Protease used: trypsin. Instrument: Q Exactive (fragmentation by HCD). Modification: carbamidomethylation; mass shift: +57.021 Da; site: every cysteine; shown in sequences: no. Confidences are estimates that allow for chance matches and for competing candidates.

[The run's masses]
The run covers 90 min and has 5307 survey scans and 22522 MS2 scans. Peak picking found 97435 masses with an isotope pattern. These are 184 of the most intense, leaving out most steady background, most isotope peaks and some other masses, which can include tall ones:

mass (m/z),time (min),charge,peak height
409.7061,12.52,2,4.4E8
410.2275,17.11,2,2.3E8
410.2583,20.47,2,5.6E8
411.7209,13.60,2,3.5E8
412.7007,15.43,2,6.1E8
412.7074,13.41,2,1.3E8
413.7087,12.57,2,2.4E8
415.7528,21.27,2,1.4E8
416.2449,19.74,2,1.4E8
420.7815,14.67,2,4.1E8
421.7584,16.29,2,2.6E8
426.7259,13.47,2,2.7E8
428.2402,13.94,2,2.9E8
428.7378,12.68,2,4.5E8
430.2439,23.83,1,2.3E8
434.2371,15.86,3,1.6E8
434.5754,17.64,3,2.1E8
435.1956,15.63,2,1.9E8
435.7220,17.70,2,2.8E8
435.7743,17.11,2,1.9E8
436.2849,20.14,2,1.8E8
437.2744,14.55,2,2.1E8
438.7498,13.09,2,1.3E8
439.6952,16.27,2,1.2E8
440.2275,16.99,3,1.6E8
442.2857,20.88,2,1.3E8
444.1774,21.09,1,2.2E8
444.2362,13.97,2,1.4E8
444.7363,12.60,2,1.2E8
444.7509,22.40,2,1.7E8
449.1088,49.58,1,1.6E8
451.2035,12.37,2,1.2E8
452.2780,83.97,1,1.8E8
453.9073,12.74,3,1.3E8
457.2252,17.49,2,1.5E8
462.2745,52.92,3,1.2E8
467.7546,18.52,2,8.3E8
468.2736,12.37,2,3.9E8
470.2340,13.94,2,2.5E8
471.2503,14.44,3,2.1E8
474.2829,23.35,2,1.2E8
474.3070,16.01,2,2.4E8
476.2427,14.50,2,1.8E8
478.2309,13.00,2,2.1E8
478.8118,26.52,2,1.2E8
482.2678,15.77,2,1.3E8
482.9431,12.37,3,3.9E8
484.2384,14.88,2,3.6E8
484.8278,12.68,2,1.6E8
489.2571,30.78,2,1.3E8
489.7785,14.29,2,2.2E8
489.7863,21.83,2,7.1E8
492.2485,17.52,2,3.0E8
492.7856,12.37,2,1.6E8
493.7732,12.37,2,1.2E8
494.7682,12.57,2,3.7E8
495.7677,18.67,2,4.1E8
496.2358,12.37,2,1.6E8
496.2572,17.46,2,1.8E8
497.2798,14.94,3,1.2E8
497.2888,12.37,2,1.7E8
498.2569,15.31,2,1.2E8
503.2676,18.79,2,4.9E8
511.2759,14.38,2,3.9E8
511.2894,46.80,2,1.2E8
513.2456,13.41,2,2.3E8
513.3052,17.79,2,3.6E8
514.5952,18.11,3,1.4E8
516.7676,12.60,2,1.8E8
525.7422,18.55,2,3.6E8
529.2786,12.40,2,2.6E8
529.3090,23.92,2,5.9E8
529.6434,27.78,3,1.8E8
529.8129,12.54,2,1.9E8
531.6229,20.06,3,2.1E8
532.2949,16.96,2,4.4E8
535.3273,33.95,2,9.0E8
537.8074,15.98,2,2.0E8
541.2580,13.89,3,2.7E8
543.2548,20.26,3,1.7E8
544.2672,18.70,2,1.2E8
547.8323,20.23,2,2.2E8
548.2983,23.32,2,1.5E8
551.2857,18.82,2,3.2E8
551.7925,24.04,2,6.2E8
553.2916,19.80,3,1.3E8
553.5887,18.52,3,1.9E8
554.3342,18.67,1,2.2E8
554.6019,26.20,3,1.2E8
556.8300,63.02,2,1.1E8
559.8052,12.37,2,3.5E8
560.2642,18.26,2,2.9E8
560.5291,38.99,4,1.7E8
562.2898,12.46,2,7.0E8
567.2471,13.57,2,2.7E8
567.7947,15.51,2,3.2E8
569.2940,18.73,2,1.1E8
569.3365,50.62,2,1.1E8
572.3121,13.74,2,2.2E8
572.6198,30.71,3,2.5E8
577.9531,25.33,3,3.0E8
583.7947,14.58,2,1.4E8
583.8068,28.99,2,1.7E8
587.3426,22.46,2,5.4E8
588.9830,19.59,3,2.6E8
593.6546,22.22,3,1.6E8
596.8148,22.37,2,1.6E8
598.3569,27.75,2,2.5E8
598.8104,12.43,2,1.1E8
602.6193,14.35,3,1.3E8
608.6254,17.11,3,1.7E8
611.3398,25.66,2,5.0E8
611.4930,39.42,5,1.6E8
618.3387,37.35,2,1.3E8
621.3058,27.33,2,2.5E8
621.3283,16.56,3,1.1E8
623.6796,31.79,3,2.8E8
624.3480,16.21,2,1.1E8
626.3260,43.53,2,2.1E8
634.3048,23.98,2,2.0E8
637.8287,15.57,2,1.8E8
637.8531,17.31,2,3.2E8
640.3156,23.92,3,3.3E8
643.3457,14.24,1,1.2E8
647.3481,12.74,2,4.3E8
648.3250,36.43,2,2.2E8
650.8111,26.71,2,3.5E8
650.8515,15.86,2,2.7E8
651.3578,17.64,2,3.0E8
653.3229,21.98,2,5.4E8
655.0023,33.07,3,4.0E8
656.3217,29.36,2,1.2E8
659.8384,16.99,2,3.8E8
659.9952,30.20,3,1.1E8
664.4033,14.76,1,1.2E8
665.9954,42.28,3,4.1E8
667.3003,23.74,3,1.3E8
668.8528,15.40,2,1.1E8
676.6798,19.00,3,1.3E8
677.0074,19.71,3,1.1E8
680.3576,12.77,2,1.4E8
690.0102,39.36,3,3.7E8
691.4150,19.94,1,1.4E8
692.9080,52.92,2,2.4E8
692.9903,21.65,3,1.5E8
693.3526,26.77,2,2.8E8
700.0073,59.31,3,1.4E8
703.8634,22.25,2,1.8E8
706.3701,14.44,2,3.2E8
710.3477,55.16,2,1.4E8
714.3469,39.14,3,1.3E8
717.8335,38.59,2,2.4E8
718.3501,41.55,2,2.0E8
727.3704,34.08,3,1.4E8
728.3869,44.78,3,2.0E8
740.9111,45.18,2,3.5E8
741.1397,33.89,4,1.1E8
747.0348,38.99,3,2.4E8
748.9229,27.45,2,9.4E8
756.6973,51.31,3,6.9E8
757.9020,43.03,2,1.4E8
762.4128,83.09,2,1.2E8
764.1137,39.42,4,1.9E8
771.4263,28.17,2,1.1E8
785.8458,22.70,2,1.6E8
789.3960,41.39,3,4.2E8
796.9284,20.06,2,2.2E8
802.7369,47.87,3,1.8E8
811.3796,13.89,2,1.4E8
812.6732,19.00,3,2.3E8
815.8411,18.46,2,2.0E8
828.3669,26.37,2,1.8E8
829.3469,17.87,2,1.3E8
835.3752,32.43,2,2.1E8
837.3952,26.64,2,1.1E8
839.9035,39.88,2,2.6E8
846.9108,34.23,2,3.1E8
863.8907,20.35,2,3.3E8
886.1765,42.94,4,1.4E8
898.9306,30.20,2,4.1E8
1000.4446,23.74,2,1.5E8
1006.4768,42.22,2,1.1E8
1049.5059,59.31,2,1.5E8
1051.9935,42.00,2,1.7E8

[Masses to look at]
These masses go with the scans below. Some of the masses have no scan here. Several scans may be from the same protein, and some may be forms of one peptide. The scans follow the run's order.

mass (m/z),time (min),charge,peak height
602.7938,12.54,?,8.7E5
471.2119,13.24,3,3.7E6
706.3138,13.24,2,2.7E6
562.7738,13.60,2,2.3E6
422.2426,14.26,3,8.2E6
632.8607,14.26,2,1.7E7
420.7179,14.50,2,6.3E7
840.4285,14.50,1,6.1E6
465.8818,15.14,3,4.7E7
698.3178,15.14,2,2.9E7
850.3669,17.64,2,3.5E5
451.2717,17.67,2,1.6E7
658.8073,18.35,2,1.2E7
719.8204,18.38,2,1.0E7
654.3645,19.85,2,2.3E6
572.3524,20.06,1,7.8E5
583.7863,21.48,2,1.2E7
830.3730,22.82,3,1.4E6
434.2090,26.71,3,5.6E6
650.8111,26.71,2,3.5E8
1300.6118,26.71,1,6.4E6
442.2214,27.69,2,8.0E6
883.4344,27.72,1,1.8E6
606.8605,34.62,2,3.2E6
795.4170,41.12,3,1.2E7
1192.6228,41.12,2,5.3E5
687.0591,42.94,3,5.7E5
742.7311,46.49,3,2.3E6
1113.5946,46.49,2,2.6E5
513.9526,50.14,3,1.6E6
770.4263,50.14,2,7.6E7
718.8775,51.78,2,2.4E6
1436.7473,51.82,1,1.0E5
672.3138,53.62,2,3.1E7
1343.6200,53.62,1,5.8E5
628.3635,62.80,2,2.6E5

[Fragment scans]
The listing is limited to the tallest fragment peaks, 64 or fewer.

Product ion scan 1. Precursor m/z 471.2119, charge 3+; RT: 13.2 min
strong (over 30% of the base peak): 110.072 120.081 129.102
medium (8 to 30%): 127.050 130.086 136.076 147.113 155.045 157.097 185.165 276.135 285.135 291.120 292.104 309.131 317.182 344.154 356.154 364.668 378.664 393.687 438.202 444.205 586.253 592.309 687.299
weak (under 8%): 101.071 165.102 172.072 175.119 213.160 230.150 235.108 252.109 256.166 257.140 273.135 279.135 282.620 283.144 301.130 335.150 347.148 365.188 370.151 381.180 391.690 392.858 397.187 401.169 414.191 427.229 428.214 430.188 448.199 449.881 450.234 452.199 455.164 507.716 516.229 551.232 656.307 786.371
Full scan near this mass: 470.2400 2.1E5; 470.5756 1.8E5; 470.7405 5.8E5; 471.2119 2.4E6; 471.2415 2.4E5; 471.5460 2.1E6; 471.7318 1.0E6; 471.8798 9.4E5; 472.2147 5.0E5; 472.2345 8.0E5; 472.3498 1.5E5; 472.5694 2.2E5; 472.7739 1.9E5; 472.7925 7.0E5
Fragment matches:
101.071	imm. Q
110.072	imm. H
120.081	imm. F
129.102	y1-H2O
130.086	y1-NH3
136.076	imm. Y
147.113	y1
155.045	b2-NH3
172.072	b2
230.150	y2-CH4SO
252.109	NH internal
257.140	FH-CO internal
276.135	FQ internal
285.135	FH internal
291.120	b3-H2O
292.104	b3-NH3
301.130	b5-H2O²⁺
309.131	b3
317.182	y3-CH4SO
365.188	y6-CH4SO²⁺
370.151	b6-NH3²⁺
378.664	b6²⁺
381.180	y3
397.187	y6²⁺
414.191	y9³⁺
448.199	HYF internal
449.881	precursor-CH4SO³⁺
452.199	b7²⁺
455.164	b4-NH3
507.716	b8-NH3²⁺
516.229	b8²⁺
551.232	b9-NH3²⁺
592.309	y5-CH4SO
656.307	y5
Matches: {"GNHYFHFQSM(ox)K": "near certain"}

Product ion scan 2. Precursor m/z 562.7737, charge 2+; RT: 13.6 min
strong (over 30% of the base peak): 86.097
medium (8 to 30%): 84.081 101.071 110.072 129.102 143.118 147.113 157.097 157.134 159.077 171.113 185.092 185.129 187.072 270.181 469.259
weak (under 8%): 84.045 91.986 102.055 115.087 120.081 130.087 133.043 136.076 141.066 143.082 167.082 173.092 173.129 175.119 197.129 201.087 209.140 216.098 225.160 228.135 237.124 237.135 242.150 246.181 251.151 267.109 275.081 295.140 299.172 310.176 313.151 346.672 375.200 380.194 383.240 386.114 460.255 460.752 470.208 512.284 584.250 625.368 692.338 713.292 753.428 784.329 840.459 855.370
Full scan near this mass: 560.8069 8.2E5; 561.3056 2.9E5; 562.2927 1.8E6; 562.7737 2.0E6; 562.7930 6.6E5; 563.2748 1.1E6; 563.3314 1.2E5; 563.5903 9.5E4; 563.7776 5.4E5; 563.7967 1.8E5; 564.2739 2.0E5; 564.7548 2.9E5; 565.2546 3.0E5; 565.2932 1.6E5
Fragment matches:
84.081	imm. K-NH3
86.097	imm. L/I
115.087	AA-CO internal
129.102	y1-H2O
130.087	y1-NH3
133.043	imm. C(cam)
136.076	imm. Y
143.082	AA internal
143.118	a2
147.113	y1
157.097	GV internal
171.113	b2
173.092	AQ(deam)-CO internal
201.087	AQ(deam) internal
228.135	GVA internal
242.150	VAA internal
270.181	b3
275.081	NC internal
299.172	GVAA internal
310.176	y2
470.208	y3
584.250	y4
713.292	y5
784.329	y6
855.370	y7
Matches: {"IGVAAQ(deam)NCYK": "very likely"}

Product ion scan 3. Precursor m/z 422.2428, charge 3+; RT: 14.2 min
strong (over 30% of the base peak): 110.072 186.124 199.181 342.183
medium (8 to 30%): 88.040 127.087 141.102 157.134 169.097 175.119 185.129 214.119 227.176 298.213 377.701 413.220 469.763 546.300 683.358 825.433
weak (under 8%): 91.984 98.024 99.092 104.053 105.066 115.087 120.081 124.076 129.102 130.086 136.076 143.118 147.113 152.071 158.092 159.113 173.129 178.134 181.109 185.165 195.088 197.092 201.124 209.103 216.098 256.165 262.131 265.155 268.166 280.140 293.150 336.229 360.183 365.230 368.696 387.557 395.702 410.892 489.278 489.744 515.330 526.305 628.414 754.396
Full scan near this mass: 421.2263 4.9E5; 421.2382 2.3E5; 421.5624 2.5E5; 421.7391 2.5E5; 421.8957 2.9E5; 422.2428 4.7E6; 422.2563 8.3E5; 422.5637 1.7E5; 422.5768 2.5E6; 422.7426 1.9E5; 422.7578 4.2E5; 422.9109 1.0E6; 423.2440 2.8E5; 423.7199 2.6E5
Fragment matches:
110.072	imm. H
157.134	IA-CO internal
158.092	y1-NH3
173.129	SL-CO internal
175.119	y1
181.109	AH-CO internal
185.129	IA internal
186.124	a2
195.088	HG internal
197.092	b2-NH3
199.181	II-CO internal
201.124	SL internal
209.103	AH internal
214.119	b2
227.176	II internal
256.165	IAA internal
280.140	AAH internal
298.213	IIA internal
342.183	y6²⁺
368.696	y7-H2O²⁺
377.701	y7²⁺
413.220	y8²⁺
469.763	y9²⁺
489.278	y4
526.305	y10²⁺
546.300	y5
683.358	y6
754.396	y7
825.433	y8
Matches: {"NVIIAAHGNSLR": "near certain"}

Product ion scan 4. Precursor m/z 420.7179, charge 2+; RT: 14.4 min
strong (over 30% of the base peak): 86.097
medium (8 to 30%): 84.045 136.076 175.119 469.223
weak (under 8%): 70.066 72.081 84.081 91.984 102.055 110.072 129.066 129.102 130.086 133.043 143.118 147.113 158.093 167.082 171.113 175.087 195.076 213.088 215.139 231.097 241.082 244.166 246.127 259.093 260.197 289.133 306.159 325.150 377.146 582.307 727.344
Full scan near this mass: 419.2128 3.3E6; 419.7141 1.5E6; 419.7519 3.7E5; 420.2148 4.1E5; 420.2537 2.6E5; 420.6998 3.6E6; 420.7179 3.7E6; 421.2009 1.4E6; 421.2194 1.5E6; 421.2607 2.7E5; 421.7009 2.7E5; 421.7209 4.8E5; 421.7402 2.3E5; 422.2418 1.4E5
Fragment matches:
84.081	imm. K-NH3
86.097	imm. L/I
129.102	y1-H2O
130.086	y1-NH3
133.043	imm. C(cam)
136.076	imm. Y
143.118	a2
147.113	y1
171.113	b2
260.197	y2
727.344	y6
Matches: {"LGSYCIK": "very likely"}

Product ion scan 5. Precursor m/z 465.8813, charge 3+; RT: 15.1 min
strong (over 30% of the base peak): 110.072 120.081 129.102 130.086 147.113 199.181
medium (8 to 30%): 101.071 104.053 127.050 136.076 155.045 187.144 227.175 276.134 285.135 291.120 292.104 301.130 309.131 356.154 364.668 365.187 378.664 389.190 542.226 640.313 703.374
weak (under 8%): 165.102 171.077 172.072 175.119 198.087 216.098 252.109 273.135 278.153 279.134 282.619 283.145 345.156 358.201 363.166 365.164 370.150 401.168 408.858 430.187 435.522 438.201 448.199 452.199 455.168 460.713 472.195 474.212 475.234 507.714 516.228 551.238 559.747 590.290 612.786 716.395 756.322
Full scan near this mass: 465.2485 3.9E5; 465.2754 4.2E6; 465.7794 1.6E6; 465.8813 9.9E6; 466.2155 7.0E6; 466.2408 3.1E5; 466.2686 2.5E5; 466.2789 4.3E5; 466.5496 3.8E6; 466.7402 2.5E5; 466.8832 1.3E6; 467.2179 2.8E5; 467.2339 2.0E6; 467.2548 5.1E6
Relative to scan 1, the neutral mass is about 15.99 Da lighter. Shared peaks include scan 1's b2, b3, b6²⁺, b7²⁺, b8²⁺ and y1. Shifted by that mass, divided by the ion's charge: that scan's y3 to 365.187, y5 to 640.313, y6²⁺ to 389.190, y9³⁺ to 408.858.
Fragment matches:
101.071	imm. Q
104.053	imm. M
110.072	imm. H
120.081	imm. F
129.102	y1-H2O
130.086	y1-NH3
136.076	imm. Y
147.113	y1
155.045	b2-NH3
172.072	b2
198.087	QS-H2O internal
216.098	QS internal
252.109	NH internal
276.134	FQ internal
278.153	y2
285.135	FH internal
291.120	b3-H2O
292.104	b3-NH3
301.130	b5-H2O²⁺
309.131	b3
345.156	FQS-H2O internal
363.166	FQS internal
365.187	y3
370.150	b6-NH3²⁺
378.664	b6²⁺
389.190	y6²⁺
408.858	y9³⁺
448.199	HYF internal
452.199	b7²⁺
455.168	b4-NH3
472.195	b4
475.234	y4-H2O
507.714	b8-NH3²⁺
516.228	b8²⁺
559.747	b9²⁺
612.786	y9²⁺
640.313	y5
756.322	b6
Matches: {"GNHYFHFQSMK": "near certain"}

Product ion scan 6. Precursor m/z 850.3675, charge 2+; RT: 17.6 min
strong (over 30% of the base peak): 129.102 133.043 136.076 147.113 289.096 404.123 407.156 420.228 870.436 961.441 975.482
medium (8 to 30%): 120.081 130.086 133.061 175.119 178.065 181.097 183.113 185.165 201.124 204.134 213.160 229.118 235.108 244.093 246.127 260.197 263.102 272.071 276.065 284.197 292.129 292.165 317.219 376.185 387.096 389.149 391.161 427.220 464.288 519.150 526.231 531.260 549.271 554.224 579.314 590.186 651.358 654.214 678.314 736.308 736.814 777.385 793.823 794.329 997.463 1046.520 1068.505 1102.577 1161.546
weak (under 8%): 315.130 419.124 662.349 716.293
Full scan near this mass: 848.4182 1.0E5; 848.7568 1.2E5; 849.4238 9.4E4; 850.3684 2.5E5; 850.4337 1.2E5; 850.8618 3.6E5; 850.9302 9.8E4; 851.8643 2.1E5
Fragment matches:
129.102	y1-H2O
130.086	y1-NH3
133.043	imm. C(cam)
147.113	y1
201.124	a2
229.118	b2
260.197	y2
389.149	b3
404.123	DCQ internal
407.156	D(na)APT internal
419.124	EEC internal
420.228	y3
427.220	PTVE internal
531.260	y4-H2O
549.271	y4
654.214	b5
678.314	y5
716.293	PTVEEC internal
736.308	y12²⁺
736.814	y12²⁺+i
777.385	y6
793.823	y13²⁺
794.329	y13²⁺+i
975.482	y8
1046.520	y9
Matches: {"IDCQDAPTVEECIK with a sodium ion in place of a proton (+21.982 Da) (unlocalised)": "very likely"}

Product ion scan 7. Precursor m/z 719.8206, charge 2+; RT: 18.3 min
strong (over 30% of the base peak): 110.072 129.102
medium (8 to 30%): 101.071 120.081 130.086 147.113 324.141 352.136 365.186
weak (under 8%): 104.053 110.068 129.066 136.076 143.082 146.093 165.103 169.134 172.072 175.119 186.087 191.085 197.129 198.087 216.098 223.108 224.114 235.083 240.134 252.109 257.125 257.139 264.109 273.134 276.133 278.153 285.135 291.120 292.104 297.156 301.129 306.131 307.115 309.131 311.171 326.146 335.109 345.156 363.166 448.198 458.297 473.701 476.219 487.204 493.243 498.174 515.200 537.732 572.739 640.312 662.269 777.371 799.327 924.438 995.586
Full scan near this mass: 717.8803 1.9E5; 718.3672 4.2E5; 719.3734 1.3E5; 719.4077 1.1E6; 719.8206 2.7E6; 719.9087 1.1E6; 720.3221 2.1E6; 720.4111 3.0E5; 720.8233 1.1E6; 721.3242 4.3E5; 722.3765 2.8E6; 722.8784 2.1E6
Fragment matches:
101.071	imm. Q
104.053	imm. M
110.072	imm. H
120.081	imm. F
129.102	y1-H2O
130.086	y1-NH3
136.076	imm. Y
147.113	y1
198.087	QS-H2O internal
216.098	QS internal
224.114	NH-CO internal
252.109	NH internal
257.139	FH-CO internal
273.134	HY-CO internal
276.133	FQ internal
278.153	y2
285.135	FH internal
301.129	HY internal
324.141	a3
335.109	b3-NH3
345.156	FQS-H2O internal
352.136	b3
363.166	FQS internal
365.186	y3
448.198	HYF internal
473.701	b7²⁺
476.219	y4-NH3
487.204	a4
493.243	y4
498.174	b4-NH3
515.200	b4
537.732	b8²⁺
572.739	b9-NH3²⁺
640.312	y5
662.269	b5
777.371	y6
799.327	b6
924.438	y7
Matches: {"(carb)-GNHYFHFQSMK": "toss-up"}

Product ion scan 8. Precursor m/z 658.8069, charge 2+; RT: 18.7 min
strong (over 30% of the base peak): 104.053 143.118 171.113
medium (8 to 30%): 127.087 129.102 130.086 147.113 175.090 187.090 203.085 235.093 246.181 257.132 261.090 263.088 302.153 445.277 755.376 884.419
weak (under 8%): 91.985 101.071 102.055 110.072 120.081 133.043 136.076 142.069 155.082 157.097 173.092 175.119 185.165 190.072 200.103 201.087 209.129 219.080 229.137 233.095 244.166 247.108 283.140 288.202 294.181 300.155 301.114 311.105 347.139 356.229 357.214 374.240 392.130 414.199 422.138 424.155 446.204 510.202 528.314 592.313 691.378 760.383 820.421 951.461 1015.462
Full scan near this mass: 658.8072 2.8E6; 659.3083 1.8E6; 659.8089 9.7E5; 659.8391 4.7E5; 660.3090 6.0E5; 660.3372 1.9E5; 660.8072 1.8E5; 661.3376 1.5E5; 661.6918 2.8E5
Fragment matches:
101.071	imm. Q
102.055	imm. E
104.053	imm. M
129.102	y1-H2O
130.086	y1-NH3
136.076	imm. Y
143.118	a2
147.113	y1
171.113	b2
175.090	AM-CO internal
200.103	AQ internal
203.085	AM internal
219.080	M(ox)A internal
233.095	ME-CO internal
235.093	MM-CO internal
246.181	y2
261.090	ME internal
263.088	MM internal
302.153	b3
311.105	YM(ox) internal
347.139	M(ox)AQ internal
356.229	y3-H2O
357.214	y3-NH3
374.240	y3
392.130	MME internal
424.155	MEY internal
445.277	y4
446.204	M(ox)AQV internal
510.202	YM(ox)AQ internal
528.314	y5-CH4SO
592.313	y5
691.378	y6-CH4SO
755.376	y6
820.421	y7-CH4SO
884.419	y7
951.461	y8-CH4SO
1015.462	y8
Matches: {"VAMMEYM(ox)AQVK": "near certain"}

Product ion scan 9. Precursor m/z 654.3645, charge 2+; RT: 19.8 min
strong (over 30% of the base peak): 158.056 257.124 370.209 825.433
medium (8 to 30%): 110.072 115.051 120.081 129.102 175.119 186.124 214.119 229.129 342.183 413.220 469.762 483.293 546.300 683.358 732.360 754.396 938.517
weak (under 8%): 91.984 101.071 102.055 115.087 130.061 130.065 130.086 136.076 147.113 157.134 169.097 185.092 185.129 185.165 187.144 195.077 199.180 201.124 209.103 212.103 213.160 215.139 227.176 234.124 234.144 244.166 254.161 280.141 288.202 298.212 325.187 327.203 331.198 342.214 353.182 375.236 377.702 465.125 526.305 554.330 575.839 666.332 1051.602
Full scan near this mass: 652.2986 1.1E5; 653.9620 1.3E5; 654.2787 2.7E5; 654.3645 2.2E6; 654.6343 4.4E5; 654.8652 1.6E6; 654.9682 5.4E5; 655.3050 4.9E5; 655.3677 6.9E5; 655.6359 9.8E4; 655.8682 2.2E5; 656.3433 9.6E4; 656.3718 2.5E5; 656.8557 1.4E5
Compared with scan 3, this peptide measures about 43.01 Da heavier. Recurring here: scan 3's y6, y6²⁺, y7, y7²⁺, y8, y8²⁺, y9²⁺ and y10²⁺. Moved by the same mass: that scan's b2 to 257.124.
Fragment matches:
110.072	imm. H
130.061	a1
157.134	IA-CO internal
158.056	b1
175.119	y1
185.129	IA internal
185.165	VI-CO internal
199.180	II-CO internal
201.124	SL internal
209.103	AH internal
213.160	VI internal
227.176	II internal
229.129	a2
257.124	b2
280.141	AAH internal
288.202	y2
298.212	IIA internal
342.183	y6²⁺
342.214	a3
353.182	b3-NH3
370.209	b3
375.236	y3
377.702	y7²⁺
413.220	y8²⁺
469.762	y9²⁺
483.293	b4
526.305	y10²⁺
546.300	y5
554.330	b5
575.839	y11²⁺
666.332	y6-NH3
683.358	y6
754.396	y7
825.433	y8
938.517	y9
1051.602	y10
Matches: {"(carb)-NVIIAAHGNSLR": "very likely"}

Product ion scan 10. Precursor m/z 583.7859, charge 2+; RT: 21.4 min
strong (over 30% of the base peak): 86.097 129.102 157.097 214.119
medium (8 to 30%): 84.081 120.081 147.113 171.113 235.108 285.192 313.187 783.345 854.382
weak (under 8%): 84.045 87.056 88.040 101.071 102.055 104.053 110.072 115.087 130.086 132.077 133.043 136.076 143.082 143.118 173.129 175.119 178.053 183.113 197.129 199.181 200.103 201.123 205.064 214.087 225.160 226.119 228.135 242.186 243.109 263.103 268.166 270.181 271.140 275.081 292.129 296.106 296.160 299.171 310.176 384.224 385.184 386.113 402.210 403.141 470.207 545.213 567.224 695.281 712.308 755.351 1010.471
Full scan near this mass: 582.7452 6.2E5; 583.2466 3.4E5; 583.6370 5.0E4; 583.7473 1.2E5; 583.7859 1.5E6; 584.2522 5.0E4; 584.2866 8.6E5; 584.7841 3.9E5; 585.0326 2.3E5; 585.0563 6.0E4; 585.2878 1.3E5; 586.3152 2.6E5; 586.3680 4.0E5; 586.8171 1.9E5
Compared with scan 2, this peptide measures about 42.02 Da heavier. Recurring here: that scan's y1, y2 and y3.
Fragment matches:
84.045	imm. Q-NH3
84.081	imm. K-NH3
86.097	imm. L/I
87.056	imm. N
101.071	imm. Q
115.087	AA-CO internal
129.102	a1
130.086	y1-NH3
133.043	imm. C(cam)
136.076	imm. Y
143.082	AA internal
143.118	VA-CO internal
147.113	y1
157.097	b1
171.113	VA internal
200.103	AQ internal
214.119	b2
228.135	GVA internal
243.109	QN internal
271.140	AAQ internal
275.081	NC internal
285.192	a3
299.171	GVAA internal
310.176	y2
313.187	b3
384.224	b4
385.184	AAQN internal
403.141	QNC internal
470.207	y3
567.224	y4-NH3
695.281	y5-NH3
712.308	y5
783.345	y6
854.382	y7
1010.471	y9
Matches: {"(carb)-IGVAAQNCYK": "very likely"}

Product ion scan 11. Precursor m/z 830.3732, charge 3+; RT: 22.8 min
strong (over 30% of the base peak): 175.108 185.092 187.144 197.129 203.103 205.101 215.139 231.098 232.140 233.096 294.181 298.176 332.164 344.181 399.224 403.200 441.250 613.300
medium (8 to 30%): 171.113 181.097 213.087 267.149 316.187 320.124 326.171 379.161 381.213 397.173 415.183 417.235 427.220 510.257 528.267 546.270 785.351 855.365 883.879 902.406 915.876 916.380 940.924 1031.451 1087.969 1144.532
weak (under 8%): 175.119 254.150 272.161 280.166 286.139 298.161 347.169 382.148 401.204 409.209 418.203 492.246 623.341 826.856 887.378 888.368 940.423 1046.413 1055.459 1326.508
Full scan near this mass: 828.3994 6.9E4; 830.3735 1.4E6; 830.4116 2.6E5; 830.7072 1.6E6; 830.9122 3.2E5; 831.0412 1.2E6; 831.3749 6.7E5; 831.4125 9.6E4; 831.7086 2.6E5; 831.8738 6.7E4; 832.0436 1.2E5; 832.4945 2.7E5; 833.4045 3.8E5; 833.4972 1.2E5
Fragment matches:
171.113	LG internal
175.108	a2
185.092	b2-H2O
187.144	TI-CO internal
197.129	TI-H2O internal
203.103	b2
213.087	TE-H2O internal
215.139	TI internal
231.098	TE internal
294.181	y2
298.176	b3-H2O
316.187	b3
320.124	GDF internal
326.171	ITE-H2O internal
344.181	ITE internal
399.224	b4-H2O
401.204	TELG internal
417.235	b4
441.250	y3
528.267	b5-H2O
613.300	y5
785.351	y7
883.879	y21-CH4SO²⁺
915.876	y21²⁺
916.380	y21²⁺+i
Matches: {"TTITELGGGGGGGGGGM(ox)RGDGDGDFFK": "very likely"}

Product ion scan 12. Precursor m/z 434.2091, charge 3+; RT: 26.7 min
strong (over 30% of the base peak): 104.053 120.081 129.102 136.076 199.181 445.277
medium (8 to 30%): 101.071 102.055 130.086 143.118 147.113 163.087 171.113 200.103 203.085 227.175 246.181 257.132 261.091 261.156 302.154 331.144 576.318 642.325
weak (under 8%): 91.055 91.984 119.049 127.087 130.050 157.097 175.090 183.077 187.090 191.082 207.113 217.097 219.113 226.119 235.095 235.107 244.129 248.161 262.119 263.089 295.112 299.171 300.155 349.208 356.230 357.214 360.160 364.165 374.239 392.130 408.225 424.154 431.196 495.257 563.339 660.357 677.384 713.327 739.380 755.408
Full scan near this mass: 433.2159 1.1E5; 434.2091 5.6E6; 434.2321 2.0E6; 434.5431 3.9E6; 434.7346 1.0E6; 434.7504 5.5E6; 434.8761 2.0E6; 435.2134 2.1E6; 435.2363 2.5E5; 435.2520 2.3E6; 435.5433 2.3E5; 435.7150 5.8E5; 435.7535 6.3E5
Against scan 8, the neutral mass is about 15.99 Da lighter. Recurring here: that scan's b2, b3, y1, y2, y3 and y4. Shifted by that mass: that scan's y5 to 576.318, y6 to 739.380.
Fragment matches:
101.071	imm. Q
102.055	imm. E
104.053	imm. M
129.102	y1-H2O
130.086	y1-NH3
136.076	imm. Y
143.118	a2
147.113	y1
171.113	b2
175.090	AM-CO internal
200.103	AQ internal
203.085	AM internal
235.095	MM-CO internal
246.181	y2
261.091	ME internal
263.089	MM internal
295.112	YM internal
299.171	AQV internal
302.154	b3
331.144	MAQ internal
356.230	y3-H2O
357.214	y3-NH3
374.239	y3
392.130	MME internal
424.154	MEY internal
445.277	y4
576.318	y5
739.380	y6
Matches: {"VAMMEYMAQVK": "near certain"}

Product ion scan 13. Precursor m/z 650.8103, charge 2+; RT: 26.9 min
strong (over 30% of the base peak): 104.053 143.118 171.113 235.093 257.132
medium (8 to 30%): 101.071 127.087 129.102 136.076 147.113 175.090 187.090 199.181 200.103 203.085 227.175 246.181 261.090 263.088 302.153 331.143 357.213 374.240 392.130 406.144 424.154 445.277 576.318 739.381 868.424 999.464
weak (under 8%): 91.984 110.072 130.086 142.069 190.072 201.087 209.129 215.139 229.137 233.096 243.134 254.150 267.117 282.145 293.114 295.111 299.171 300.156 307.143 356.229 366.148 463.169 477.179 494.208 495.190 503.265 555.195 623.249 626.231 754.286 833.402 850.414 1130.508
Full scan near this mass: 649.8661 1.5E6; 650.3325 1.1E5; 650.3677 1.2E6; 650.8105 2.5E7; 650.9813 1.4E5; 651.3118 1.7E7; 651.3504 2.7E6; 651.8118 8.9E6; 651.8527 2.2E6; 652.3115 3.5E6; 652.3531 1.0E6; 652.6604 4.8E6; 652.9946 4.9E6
Same neutral mass as scan 12, at another charge and at about the same time. The peaks in common include that scan's b2, b3, y1, y2, y3, y4, y5 and y6.
Fragment matches:
101.071	imm. Q
104.053	imm. M
129.102	y1-H2O
130.086	y1-NH3
136.076	imm. Y
143.118	a2
147.113	y1
171.113	b2
175.090	AM-CO internal
200.103	AQ internal
203.085	AM internal
233.096	ME-CO internal
235.093	MM-CO internal
246.181	y2
261.090	ME internal
263.088	MM internal
267.117	YM-CO internal
293.114	EY internal
295.111	YM internal
299.171	AQV internal
302.153	b3
331.143	MAQ internal
356.229	y3-H2O
357.213	y3-NH3
366.148	YMA internal
374.240	y3
392.130	MME internal
406.144	MEY-H2O internal
424.154	MEY internal
445.277	y4
463.169	AMME internal
494.208	YMAQ internal
495.190	EYMA internal
555.195	MMEY internal
576.318	y5
739.381	y6
850.414	y7-H2O
868.424	y7
999.464	y8
1130.508	y9
Matches: {"VAMMEYMAQVK": "near certain"}

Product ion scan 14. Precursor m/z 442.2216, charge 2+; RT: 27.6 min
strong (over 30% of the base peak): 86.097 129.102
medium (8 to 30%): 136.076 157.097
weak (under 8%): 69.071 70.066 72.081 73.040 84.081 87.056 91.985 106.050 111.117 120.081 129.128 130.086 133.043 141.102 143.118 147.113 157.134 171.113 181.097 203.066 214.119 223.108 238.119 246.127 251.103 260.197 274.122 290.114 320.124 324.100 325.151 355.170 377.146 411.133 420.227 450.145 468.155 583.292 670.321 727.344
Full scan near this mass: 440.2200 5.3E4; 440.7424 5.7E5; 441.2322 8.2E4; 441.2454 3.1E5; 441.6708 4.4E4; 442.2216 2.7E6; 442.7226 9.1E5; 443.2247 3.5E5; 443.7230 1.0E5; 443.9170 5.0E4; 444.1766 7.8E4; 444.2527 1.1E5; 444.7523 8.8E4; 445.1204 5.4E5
Compared with scan 4, the neutral mass is about 43.01 Da heavier. The peaks in common include that scan's y1, y2 and y6. Shifted by that mass: that scan's b2 to 214.119.
Fragment matches:
84.081	imm. K-NH3
86.097	imm. L/I
129.102	a1
130.086	y1-NH3
133.043	imm. C(cam)
136.076	imm. Y
147.113	y1
157.097	b1
214.119	b2
223.108	SY-CO internal
246.127	CI-CO internal
251.103	SY internal
260.197	y2
274.122	CI internal
324.100	YC internal
355.170	y6-H2O²⁺
411.133	SYC internal
420.227	y3
468.155	GSYC internal
583.292	y4
670.321	y5
727.344	y6
Matches: {"(carb)-LGSYCIK": "very likely"}

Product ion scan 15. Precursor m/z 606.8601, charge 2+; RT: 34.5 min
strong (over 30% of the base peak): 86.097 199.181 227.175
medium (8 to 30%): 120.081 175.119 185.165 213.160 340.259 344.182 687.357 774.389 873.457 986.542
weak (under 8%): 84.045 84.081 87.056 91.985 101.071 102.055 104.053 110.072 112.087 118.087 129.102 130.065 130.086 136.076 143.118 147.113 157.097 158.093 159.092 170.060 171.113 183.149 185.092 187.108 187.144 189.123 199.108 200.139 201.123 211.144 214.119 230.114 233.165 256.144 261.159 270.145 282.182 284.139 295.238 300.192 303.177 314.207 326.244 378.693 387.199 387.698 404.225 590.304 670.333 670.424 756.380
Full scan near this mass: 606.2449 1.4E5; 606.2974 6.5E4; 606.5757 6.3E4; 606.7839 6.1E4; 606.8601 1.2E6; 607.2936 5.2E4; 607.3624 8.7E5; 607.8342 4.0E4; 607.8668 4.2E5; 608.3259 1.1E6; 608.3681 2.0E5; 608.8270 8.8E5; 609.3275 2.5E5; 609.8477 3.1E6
Fragment matches:
84.045	imm. Q-NH3
86.097	imm. L/I
101.071	imm. Q
112.087	imm. R-NH3
157.097	SP-CO internal
158.093	y1-NH3
159.092	imm. W
175.119	y1
185.092	SP internal
185.165	IV-CO internal
187.108	VS internal
199.181	a2
213.160	IV internal
227.175	b2
230.114	TQ internal
256.144	PW-CO internal
282.182	IVS-H2O internal
284.139	PW internal
300.192	IVS internal
303.177	y2
326.244	LIV internal
340.259	b3
344.182	y5²⁺
378.693	y6-H2O²⁺
387.199	y3-NH3
387.698	y6²⁺
404.225	y3
590.304	y4
670.333	y5-NH3
687.357	y5
756.380	y6-H2O
774.389	y6
873.457	y7
986.542	y8
Matches: {"LLIVSPWTQR": "near certain"}

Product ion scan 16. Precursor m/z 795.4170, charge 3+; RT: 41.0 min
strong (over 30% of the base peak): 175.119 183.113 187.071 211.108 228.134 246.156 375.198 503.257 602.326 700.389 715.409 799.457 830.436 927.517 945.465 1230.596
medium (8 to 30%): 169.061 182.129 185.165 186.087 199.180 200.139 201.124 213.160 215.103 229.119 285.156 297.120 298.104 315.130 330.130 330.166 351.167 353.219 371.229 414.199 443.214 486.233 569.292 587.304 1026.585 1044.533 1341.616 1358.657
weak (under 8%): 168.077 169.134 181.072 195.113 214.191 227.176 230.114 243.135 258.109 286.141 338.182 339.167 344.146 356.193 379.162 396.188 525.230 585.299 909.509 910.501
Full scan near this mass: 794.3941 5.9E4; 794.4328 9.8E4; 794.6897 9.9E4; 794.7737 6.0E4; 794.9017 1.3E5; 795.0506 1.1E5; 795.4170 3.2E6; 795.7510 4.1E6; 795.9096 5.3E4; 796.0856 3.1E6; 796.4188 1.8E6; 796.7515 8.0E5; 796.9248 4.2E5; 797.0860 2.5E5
Fragment matches:
169.061	GE-H2O internal
175.119	y1
185.165	LV-CO internal
186.087	QG internal
187.071	GE internal
200.139	VQ-CO internal
201.124	DL-CO internal
213.160	LV internal
214.191	a2
215.103	VD internal
228.134	VQ internal
229.119	DL internal
230.114	QE-CO internal
243.135	LE internal
246.156	y2
258.109	QE internal
285.156	VQG internal
286.141	GEV internal
297.120	QGE-H2O internal
315.130	QGE internal
330.130	VDD internal
330.166	TDL internal
344.146	EVD internal
353.219	b3-H2O
356.193	QVQ internal
371.229	b3
375.198	y3
414.199	VQGE internal
443.214	VDDI internal
486.233	y4-NH3
503.257	y4
569.292	b5-H2O
585.299	y5-NH3
587.304	b5
602.326	y5
700.389	b6
715.409	y6
799.457	b7
830.436	y7
909.509	b8-H2O
927.517	b8
945.465	y8
1026.585	b9
1044.533	y9
1230.596	y11
1358.657	y12
Matches: {"KLETDLVQVQGEVDDIVQEAR": "near certain"}

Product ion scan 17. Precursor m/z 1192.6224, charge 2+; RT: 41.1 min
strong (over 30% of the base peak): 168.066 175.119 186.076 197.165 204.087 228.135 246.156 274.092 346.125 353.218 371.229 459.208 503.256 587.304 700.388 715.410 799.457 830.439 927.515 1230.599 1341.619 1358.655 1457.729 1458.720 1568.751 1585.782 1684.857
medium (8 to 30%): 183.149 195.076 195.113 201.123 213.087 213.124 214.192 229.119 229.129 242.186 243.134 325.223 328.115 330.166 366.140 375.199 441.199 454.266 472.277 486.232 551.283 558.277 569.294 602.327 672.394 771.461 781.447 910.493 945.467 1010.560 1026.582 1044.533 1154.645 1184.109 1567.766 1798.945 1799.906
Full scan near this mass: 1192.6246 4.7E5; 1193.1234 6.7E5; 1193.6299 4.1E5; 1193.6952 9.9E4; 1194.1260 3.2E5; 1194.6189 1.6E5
The same neutral mass as scan 16, in a different charge state and at about the same time. The peaks in common include scan 16's y4, y5, y6, y7, y8, y9, y11 and y12.
Fragment matches:
175.119	y1
201.123	DL-CO internal
214.192	a2
228.135	VQ internal
229.119	DL internal
229.129	y2-NH3
242.186	b2
243.134	LE internal
246.156	y2
328.115	ETD-H2O internal
330.166	TDL internal
346.125	ETD internal
353.218	b3-H2O
371.229	b3
375.199	y3
454.266	b4-H2O
459.208	LETD internal
472.277	b4
486.232	y4-NH3
503.256	y4
569.294	b5-H2O
587.304	b5
602.327	y5
672.394	a6
700.388	b6
715.410	y6
771.461	a7
781.447	b7-H2O
799.457	b7
830.439	y7
910.493	b8-NH3
927.515	b8
945.467	y8
1026.582	b9
1044.533	y9
1154.645	b10
1184.109	precursor-NH3²⁺
1230.599	y11
1341.619	y12-NH3
1358.655	y12
1457.729	y13
1458.720	y13+i
1567.766	y14-H2O
1568.751	y14-NH3
1585.782	y14
1684.857	y15
Matches: {"KLETDLVQVQGEVDDIVQEAR": "near certain"}

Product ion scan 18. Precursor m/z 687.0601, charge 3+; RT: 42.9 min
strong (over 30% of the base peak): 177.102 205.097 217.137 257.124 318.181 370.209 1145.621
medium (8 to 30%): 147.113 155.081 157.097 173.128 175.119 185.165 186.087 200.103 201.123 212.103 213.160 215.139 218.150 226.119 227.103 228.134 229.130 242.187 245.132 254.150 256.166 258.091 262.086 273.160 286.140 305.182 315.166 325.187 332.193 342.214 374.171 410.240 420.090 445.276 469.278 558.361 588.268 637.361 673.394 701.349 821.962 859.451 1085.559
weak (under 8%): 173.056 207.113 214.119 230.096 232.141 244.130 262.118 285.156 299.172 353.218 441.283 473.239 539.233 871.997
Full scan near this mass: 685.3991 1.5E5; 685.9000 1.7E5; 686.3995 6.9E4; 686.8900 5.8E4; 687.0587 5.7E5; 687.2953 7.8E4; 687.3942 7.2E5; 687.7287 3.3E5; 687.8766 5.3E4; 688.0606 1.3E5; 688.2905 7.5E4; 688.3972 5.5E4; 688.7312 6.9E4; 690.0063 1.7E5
Fragment matches:
147.113	y1
177.102	a2
186.087	GGA internal
200.103	GAA internal
201.123	y2-NH3
205.097	b2
214.119	VGG internal
218.150	y2
256.166	AAL internal
257.124	GGAA internal
285.156	VGGA internal
299.172	INA internal
315.166	y3-NH3
318.181	b3
332.193	y3
374.171	PEF internal
445.276	y4
473.239	PEFV internal
558.361	y5
588.268	PEFVD internal
637.361	y11²⁺
673.394	y6
701.349	PEFVDI internal
821.962	y16²⁺
1145.621	y10
Matches: {"GFLVGGAALKPEFVDIINAK": "near certain"}

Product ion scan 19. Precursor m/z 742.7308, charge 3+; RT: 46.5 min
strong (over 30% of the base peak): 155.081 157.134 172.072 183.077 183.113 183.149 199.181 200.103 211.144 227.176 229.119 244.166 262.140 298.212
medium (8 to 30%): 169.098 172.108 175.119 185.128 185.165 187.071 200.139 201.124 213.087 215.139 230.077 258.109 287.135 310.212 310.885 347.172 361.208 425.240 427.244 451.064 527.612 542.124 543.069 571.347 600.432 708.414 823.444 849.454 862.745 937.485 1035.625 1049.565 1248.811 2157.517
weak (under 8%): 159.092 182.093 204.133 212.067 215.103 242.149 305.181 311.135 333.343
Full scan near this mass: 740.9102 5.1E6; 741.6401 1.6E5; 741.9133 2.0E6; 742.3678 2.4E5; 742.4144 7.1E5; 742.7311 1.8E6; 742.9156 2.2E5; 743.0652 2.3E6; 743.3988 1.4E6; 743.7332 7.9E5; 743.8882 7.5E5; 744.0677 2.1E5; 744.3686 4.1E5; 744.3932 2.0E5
Fragment matches:
172.072	b1
262.140	y2
361.208	y3
427.244	b3
571.347	y5
708.414	b6
823.444	b7
849.454	y7
937.485	b8
Matches: {"(carb)-QVRPIADNLQAQFMPLVDK": "very likely"}

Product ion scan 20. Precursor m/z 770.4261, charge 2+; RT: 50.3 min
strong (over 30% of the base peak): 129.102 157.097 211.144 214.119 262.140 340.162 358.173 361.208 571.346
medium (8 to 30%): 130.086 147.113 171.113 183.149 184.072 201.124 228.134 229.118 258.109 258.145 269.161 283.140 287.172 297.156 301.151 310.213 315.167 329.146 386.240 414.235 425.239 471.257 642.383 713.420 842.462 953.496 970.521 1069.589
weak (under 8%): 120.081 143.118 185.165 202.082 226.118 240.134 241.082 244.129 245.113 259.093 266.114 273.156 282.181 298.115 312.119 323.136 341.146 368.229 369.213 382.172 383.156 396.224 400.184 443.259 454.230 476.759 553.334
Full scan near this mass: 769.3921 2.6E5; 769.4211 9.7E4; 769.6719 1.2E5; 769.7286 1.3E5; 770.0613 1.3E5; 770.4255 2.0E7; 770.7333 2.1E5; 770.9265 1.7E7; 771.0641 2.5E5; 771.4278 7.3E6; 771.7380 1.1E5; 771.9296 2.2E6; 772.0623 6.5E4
Fragment matches:
129.102	a1
130.086	y1-NH3
143.118	GL-CO internal
147.113	y1
157.097	b1
171.113	GL internal
183.149	PL-CO internal
184.072	GSG-H2O internal
202.082	GSG internal
211.144	PL internal
214.119	b2
228.134	VQ internal
240.134	AAP internal
244.129	y2-H2O
245.113	y2-NH3
258.109	QE internal
258.145	SGL internal
262.140	y2
273.156	a3
282.181	APL internal
283.140	b3-H2O
301.151	b3
310.213	PLV internal
315.167	GSGL internal
329.146	QEA internal
340.162	b4-H2O
358.173	b4
361.208	y3
400.184	QEAA internal
425.239	PLVD internal
443.259	a5
471.257	b5
476.759	y9-H2O²⁺
553.334	y5-H2O
571.346	y5
642.383	y6
713.420	y7
842.462	y8
953.496	y9-NH3
970.521	y9
1069.589	y10
Matches: {"(carb)-IGSGLVQEAAPLVDK": "very likely"}

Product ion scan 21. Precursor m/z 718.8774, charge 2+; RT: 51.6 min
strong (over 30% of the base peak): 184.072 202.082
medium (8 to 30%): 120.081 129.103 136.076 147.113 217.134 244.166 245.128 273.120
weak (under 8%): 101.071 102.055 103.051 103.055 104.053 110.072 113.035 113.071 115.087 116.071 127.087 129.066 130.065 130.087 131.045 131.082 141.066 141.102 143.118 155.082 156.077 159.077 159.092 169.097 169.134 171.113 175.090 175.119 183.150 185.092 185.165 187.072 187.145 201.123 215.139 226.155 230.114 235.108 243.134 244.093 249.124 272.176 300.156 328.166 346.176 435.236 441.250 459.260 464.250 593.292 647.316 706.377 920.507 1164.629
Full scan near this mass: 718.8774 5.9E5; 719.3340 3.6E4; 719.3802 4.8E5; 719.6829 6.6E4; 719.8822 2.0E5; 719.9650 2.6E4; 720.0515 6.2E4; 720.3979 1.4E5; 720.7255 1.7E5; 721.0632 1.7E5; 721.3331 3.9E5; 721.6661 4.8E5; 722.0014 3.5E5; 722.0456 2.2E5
Fragment matches:
102.055	imm. E
103.051	a1
120.081	imm. F
129.103	y1-H2O
130.087	y1-NH3
131.045	b1
136.076	imm. Y
141.102	AP-CO internal
147.113	y1
159.077	EG-CO internal
169.097	AP internal
184.072	b2-H2O
187.072	EG internal
187.145	TL-CO internal
202.082	b2
215.139	TL internal
217.134	PF-CO internal
226.155	y2-H2O
243.134	IE internal
244.166	y2
245.128	PF internal
249.124	FT internal
273.120	b3
300.156	IEG internal
328.166	PFT-H2O internal
346.176	PFT internal
459.260	PFTL internal
464.250	y4
593.292	y5
706.377	y6
920.507	y8
1164.629	y10
Matches: {"(carb)-SAAPFTLIEGYPK": "very likely"}

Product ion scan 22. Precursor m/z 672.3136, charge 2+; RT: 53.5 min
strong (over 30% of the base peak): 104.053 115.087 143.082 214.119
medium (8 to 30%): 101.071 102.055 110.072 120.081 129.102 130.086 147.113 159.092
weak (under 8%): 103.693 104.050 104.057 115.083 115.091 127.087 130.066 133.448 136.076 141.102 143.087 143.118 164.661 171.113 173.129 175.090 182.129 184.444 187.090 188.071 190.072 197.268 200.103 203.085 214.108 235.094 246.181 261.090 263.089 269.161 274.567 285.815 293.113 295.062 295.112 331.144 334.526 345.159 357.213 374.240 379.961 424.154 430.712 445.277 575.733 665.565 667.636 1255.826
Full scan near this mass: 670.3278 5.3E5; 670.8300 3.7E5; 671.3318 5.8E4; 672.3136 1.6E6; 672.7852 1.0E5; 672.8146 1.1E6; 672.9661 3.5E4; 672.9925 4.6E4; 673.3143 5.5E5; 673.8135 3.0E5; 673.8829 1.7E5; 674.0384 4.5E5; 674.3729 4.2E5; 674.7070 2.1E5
Compared with scan 13, this peptide measures about 43.01 Da heavier. Recurring here: that scan's y1, y2, y3 and y4. Moved by the same mass: that scan's b2 to 214.119, b3 to 345.159.
Fragment matches:
101.071	imm. Q
102.055	imm. E
104.053	imm. M
115.087	a1
129.102	y1-H2O
130.086	y1-NH3
136.076	imm. Y
143.082	b1
147.113	y1
175.090	AM-CO internal
200.103	AQ internal
203.085	AM internal
214.119	b2
235.094	MM-CO internal
246.181	y2
261.090	ME internal
263.089	MM internal
293.113	EY internal
295.112	YM internal
331.144	MAQ internal
345.159	b3
357.213	y3-NH3
374.240	y3
424.154	MEY internal
445.277	y4
Matches: {"(carb)-VAMMEYMAQVK": "very likely"}

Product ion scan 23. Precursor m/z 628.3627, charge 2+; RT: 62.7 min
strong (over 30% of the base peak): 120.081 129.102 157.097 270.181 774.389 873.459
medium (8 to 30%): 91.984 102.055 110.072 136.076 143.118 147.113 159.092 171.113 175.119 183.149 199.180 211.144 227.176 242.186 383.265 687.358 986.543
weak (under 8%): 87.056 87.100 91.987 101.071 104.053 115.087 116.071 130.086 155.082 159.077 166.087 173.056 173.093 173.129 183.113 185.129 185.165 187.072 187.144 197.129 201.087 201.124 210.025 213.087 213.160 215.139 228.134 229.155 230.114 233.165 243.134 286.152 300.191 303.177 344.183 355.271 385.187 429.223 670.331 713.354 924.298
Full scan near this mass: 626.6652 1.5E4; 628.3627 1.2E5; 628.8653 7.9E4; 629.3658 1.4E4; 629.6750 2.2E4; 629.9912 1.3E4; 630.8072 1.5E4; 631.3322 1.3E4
Compared with scan 15, this peptide measures about 43.01 Da heavier. Shared peaks include scan 15's y1, y2, y5, y5²⁺, y6, y7 and y8. Shifted by that mass: scan 15's b2 to 270.181, b3 to 383.265.
Fragment matches:
101.071	imm. Q
129.102	a1
157.097	b1
159.092	imm. W
175.119	y1
185.165	IV-CO internal
199.180	LI-CO internal
213.160	IV internal
227.176	LI internal
230.114	TQ internal
242.186	a2
270.181	b2
286.152	y2-NH3
300.191	IVS internal
303.177	y2
344.183	y5²⁺
355.271	a3
383.265	b3
385.187	PWT internal
670.331	y5-NH3
687.358	y5
774.389	y6
873.459	y7
986.543	y8
Matches: {"(carb)-LLIVSPWTQR": "very likely"}

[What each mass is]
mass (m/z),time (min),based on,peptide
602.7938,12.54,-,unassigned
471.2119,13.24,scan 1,GNHYFHFQSM(ox)K
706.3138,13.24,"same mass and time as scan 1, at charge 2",GNHYFHFQSM(ox)K
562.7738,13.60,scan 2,IGVAAQ(deam)NCYK
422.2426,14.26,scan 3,NVIIAAHGNSLR
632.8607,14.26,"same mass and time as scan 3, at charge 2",NVIIAAHGNSLR
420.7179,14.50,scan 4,LGSYCIK
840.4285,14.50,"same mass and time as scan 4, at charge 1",LGSYCIK
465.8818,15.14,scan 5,GNHYFHFQSMK
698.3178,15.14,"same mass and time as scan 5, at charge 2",GNHYFHFQSMK
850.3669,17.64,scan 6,IDCQDAPTVEECIK with a sodium ion in place of a proton (+21.982 Da) (unlocalised)
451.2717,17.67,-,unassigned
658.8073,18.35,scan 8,VAMMEYM(ox)AQVK
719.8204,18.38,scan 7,(carb)-GNHYFHFQSMK (only a guess)
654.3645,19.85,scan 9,(carb)-NVIIAAHGNSLR
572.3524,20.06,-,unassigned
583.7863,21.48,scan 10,(carb)-IGVAAQNCYK
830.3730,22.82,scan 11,TTITELGGGGGGGGGGM(ox)RGDGDGDFFK
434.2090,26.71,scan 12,VAMMEYMAQVK
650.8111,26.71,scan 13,VAMMEYMAQVK
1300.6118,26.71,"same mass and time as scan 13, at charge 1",VAMMEYMAQVK
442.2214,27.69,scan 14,(carb)-LGSYCIK
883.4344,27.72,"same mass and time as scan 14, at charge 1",(carb)-LGSYCIK
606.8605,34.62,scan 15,LLIVSPWTQR
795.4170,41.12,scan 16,KLETDLVQVQGEVDDIVQEAR
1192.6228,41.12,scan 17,KLETDLVQVQGEVDDIVQEAR
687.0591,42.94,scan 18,GFLVGGAALKPEFVDIINAK
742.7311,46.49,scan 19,(carb)-QVRPIADNLQAQFMPLVDK
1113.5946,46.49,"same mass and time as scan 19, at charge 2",(carb)-QVRPIADNLQAQFMPLVDK
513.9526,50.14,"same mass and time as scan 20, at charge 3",(carb)-IGSGLVQEAAPLVDK
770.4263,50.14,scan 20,(carb)-IGSGLVQEAAPLVDK
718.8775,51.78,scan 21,(carb)-SAAPFTLIEGYPK
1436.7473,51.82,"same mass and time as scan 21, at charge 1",(carb)-SAAPFTLIEGYPK
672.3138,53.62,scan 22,(carb)-VAMMEYMAQVK
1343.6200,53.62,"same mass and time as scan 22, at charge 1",(carb)-VAMMEYMAQVK
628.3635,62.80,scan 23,(carb)-LLIVSPWTQR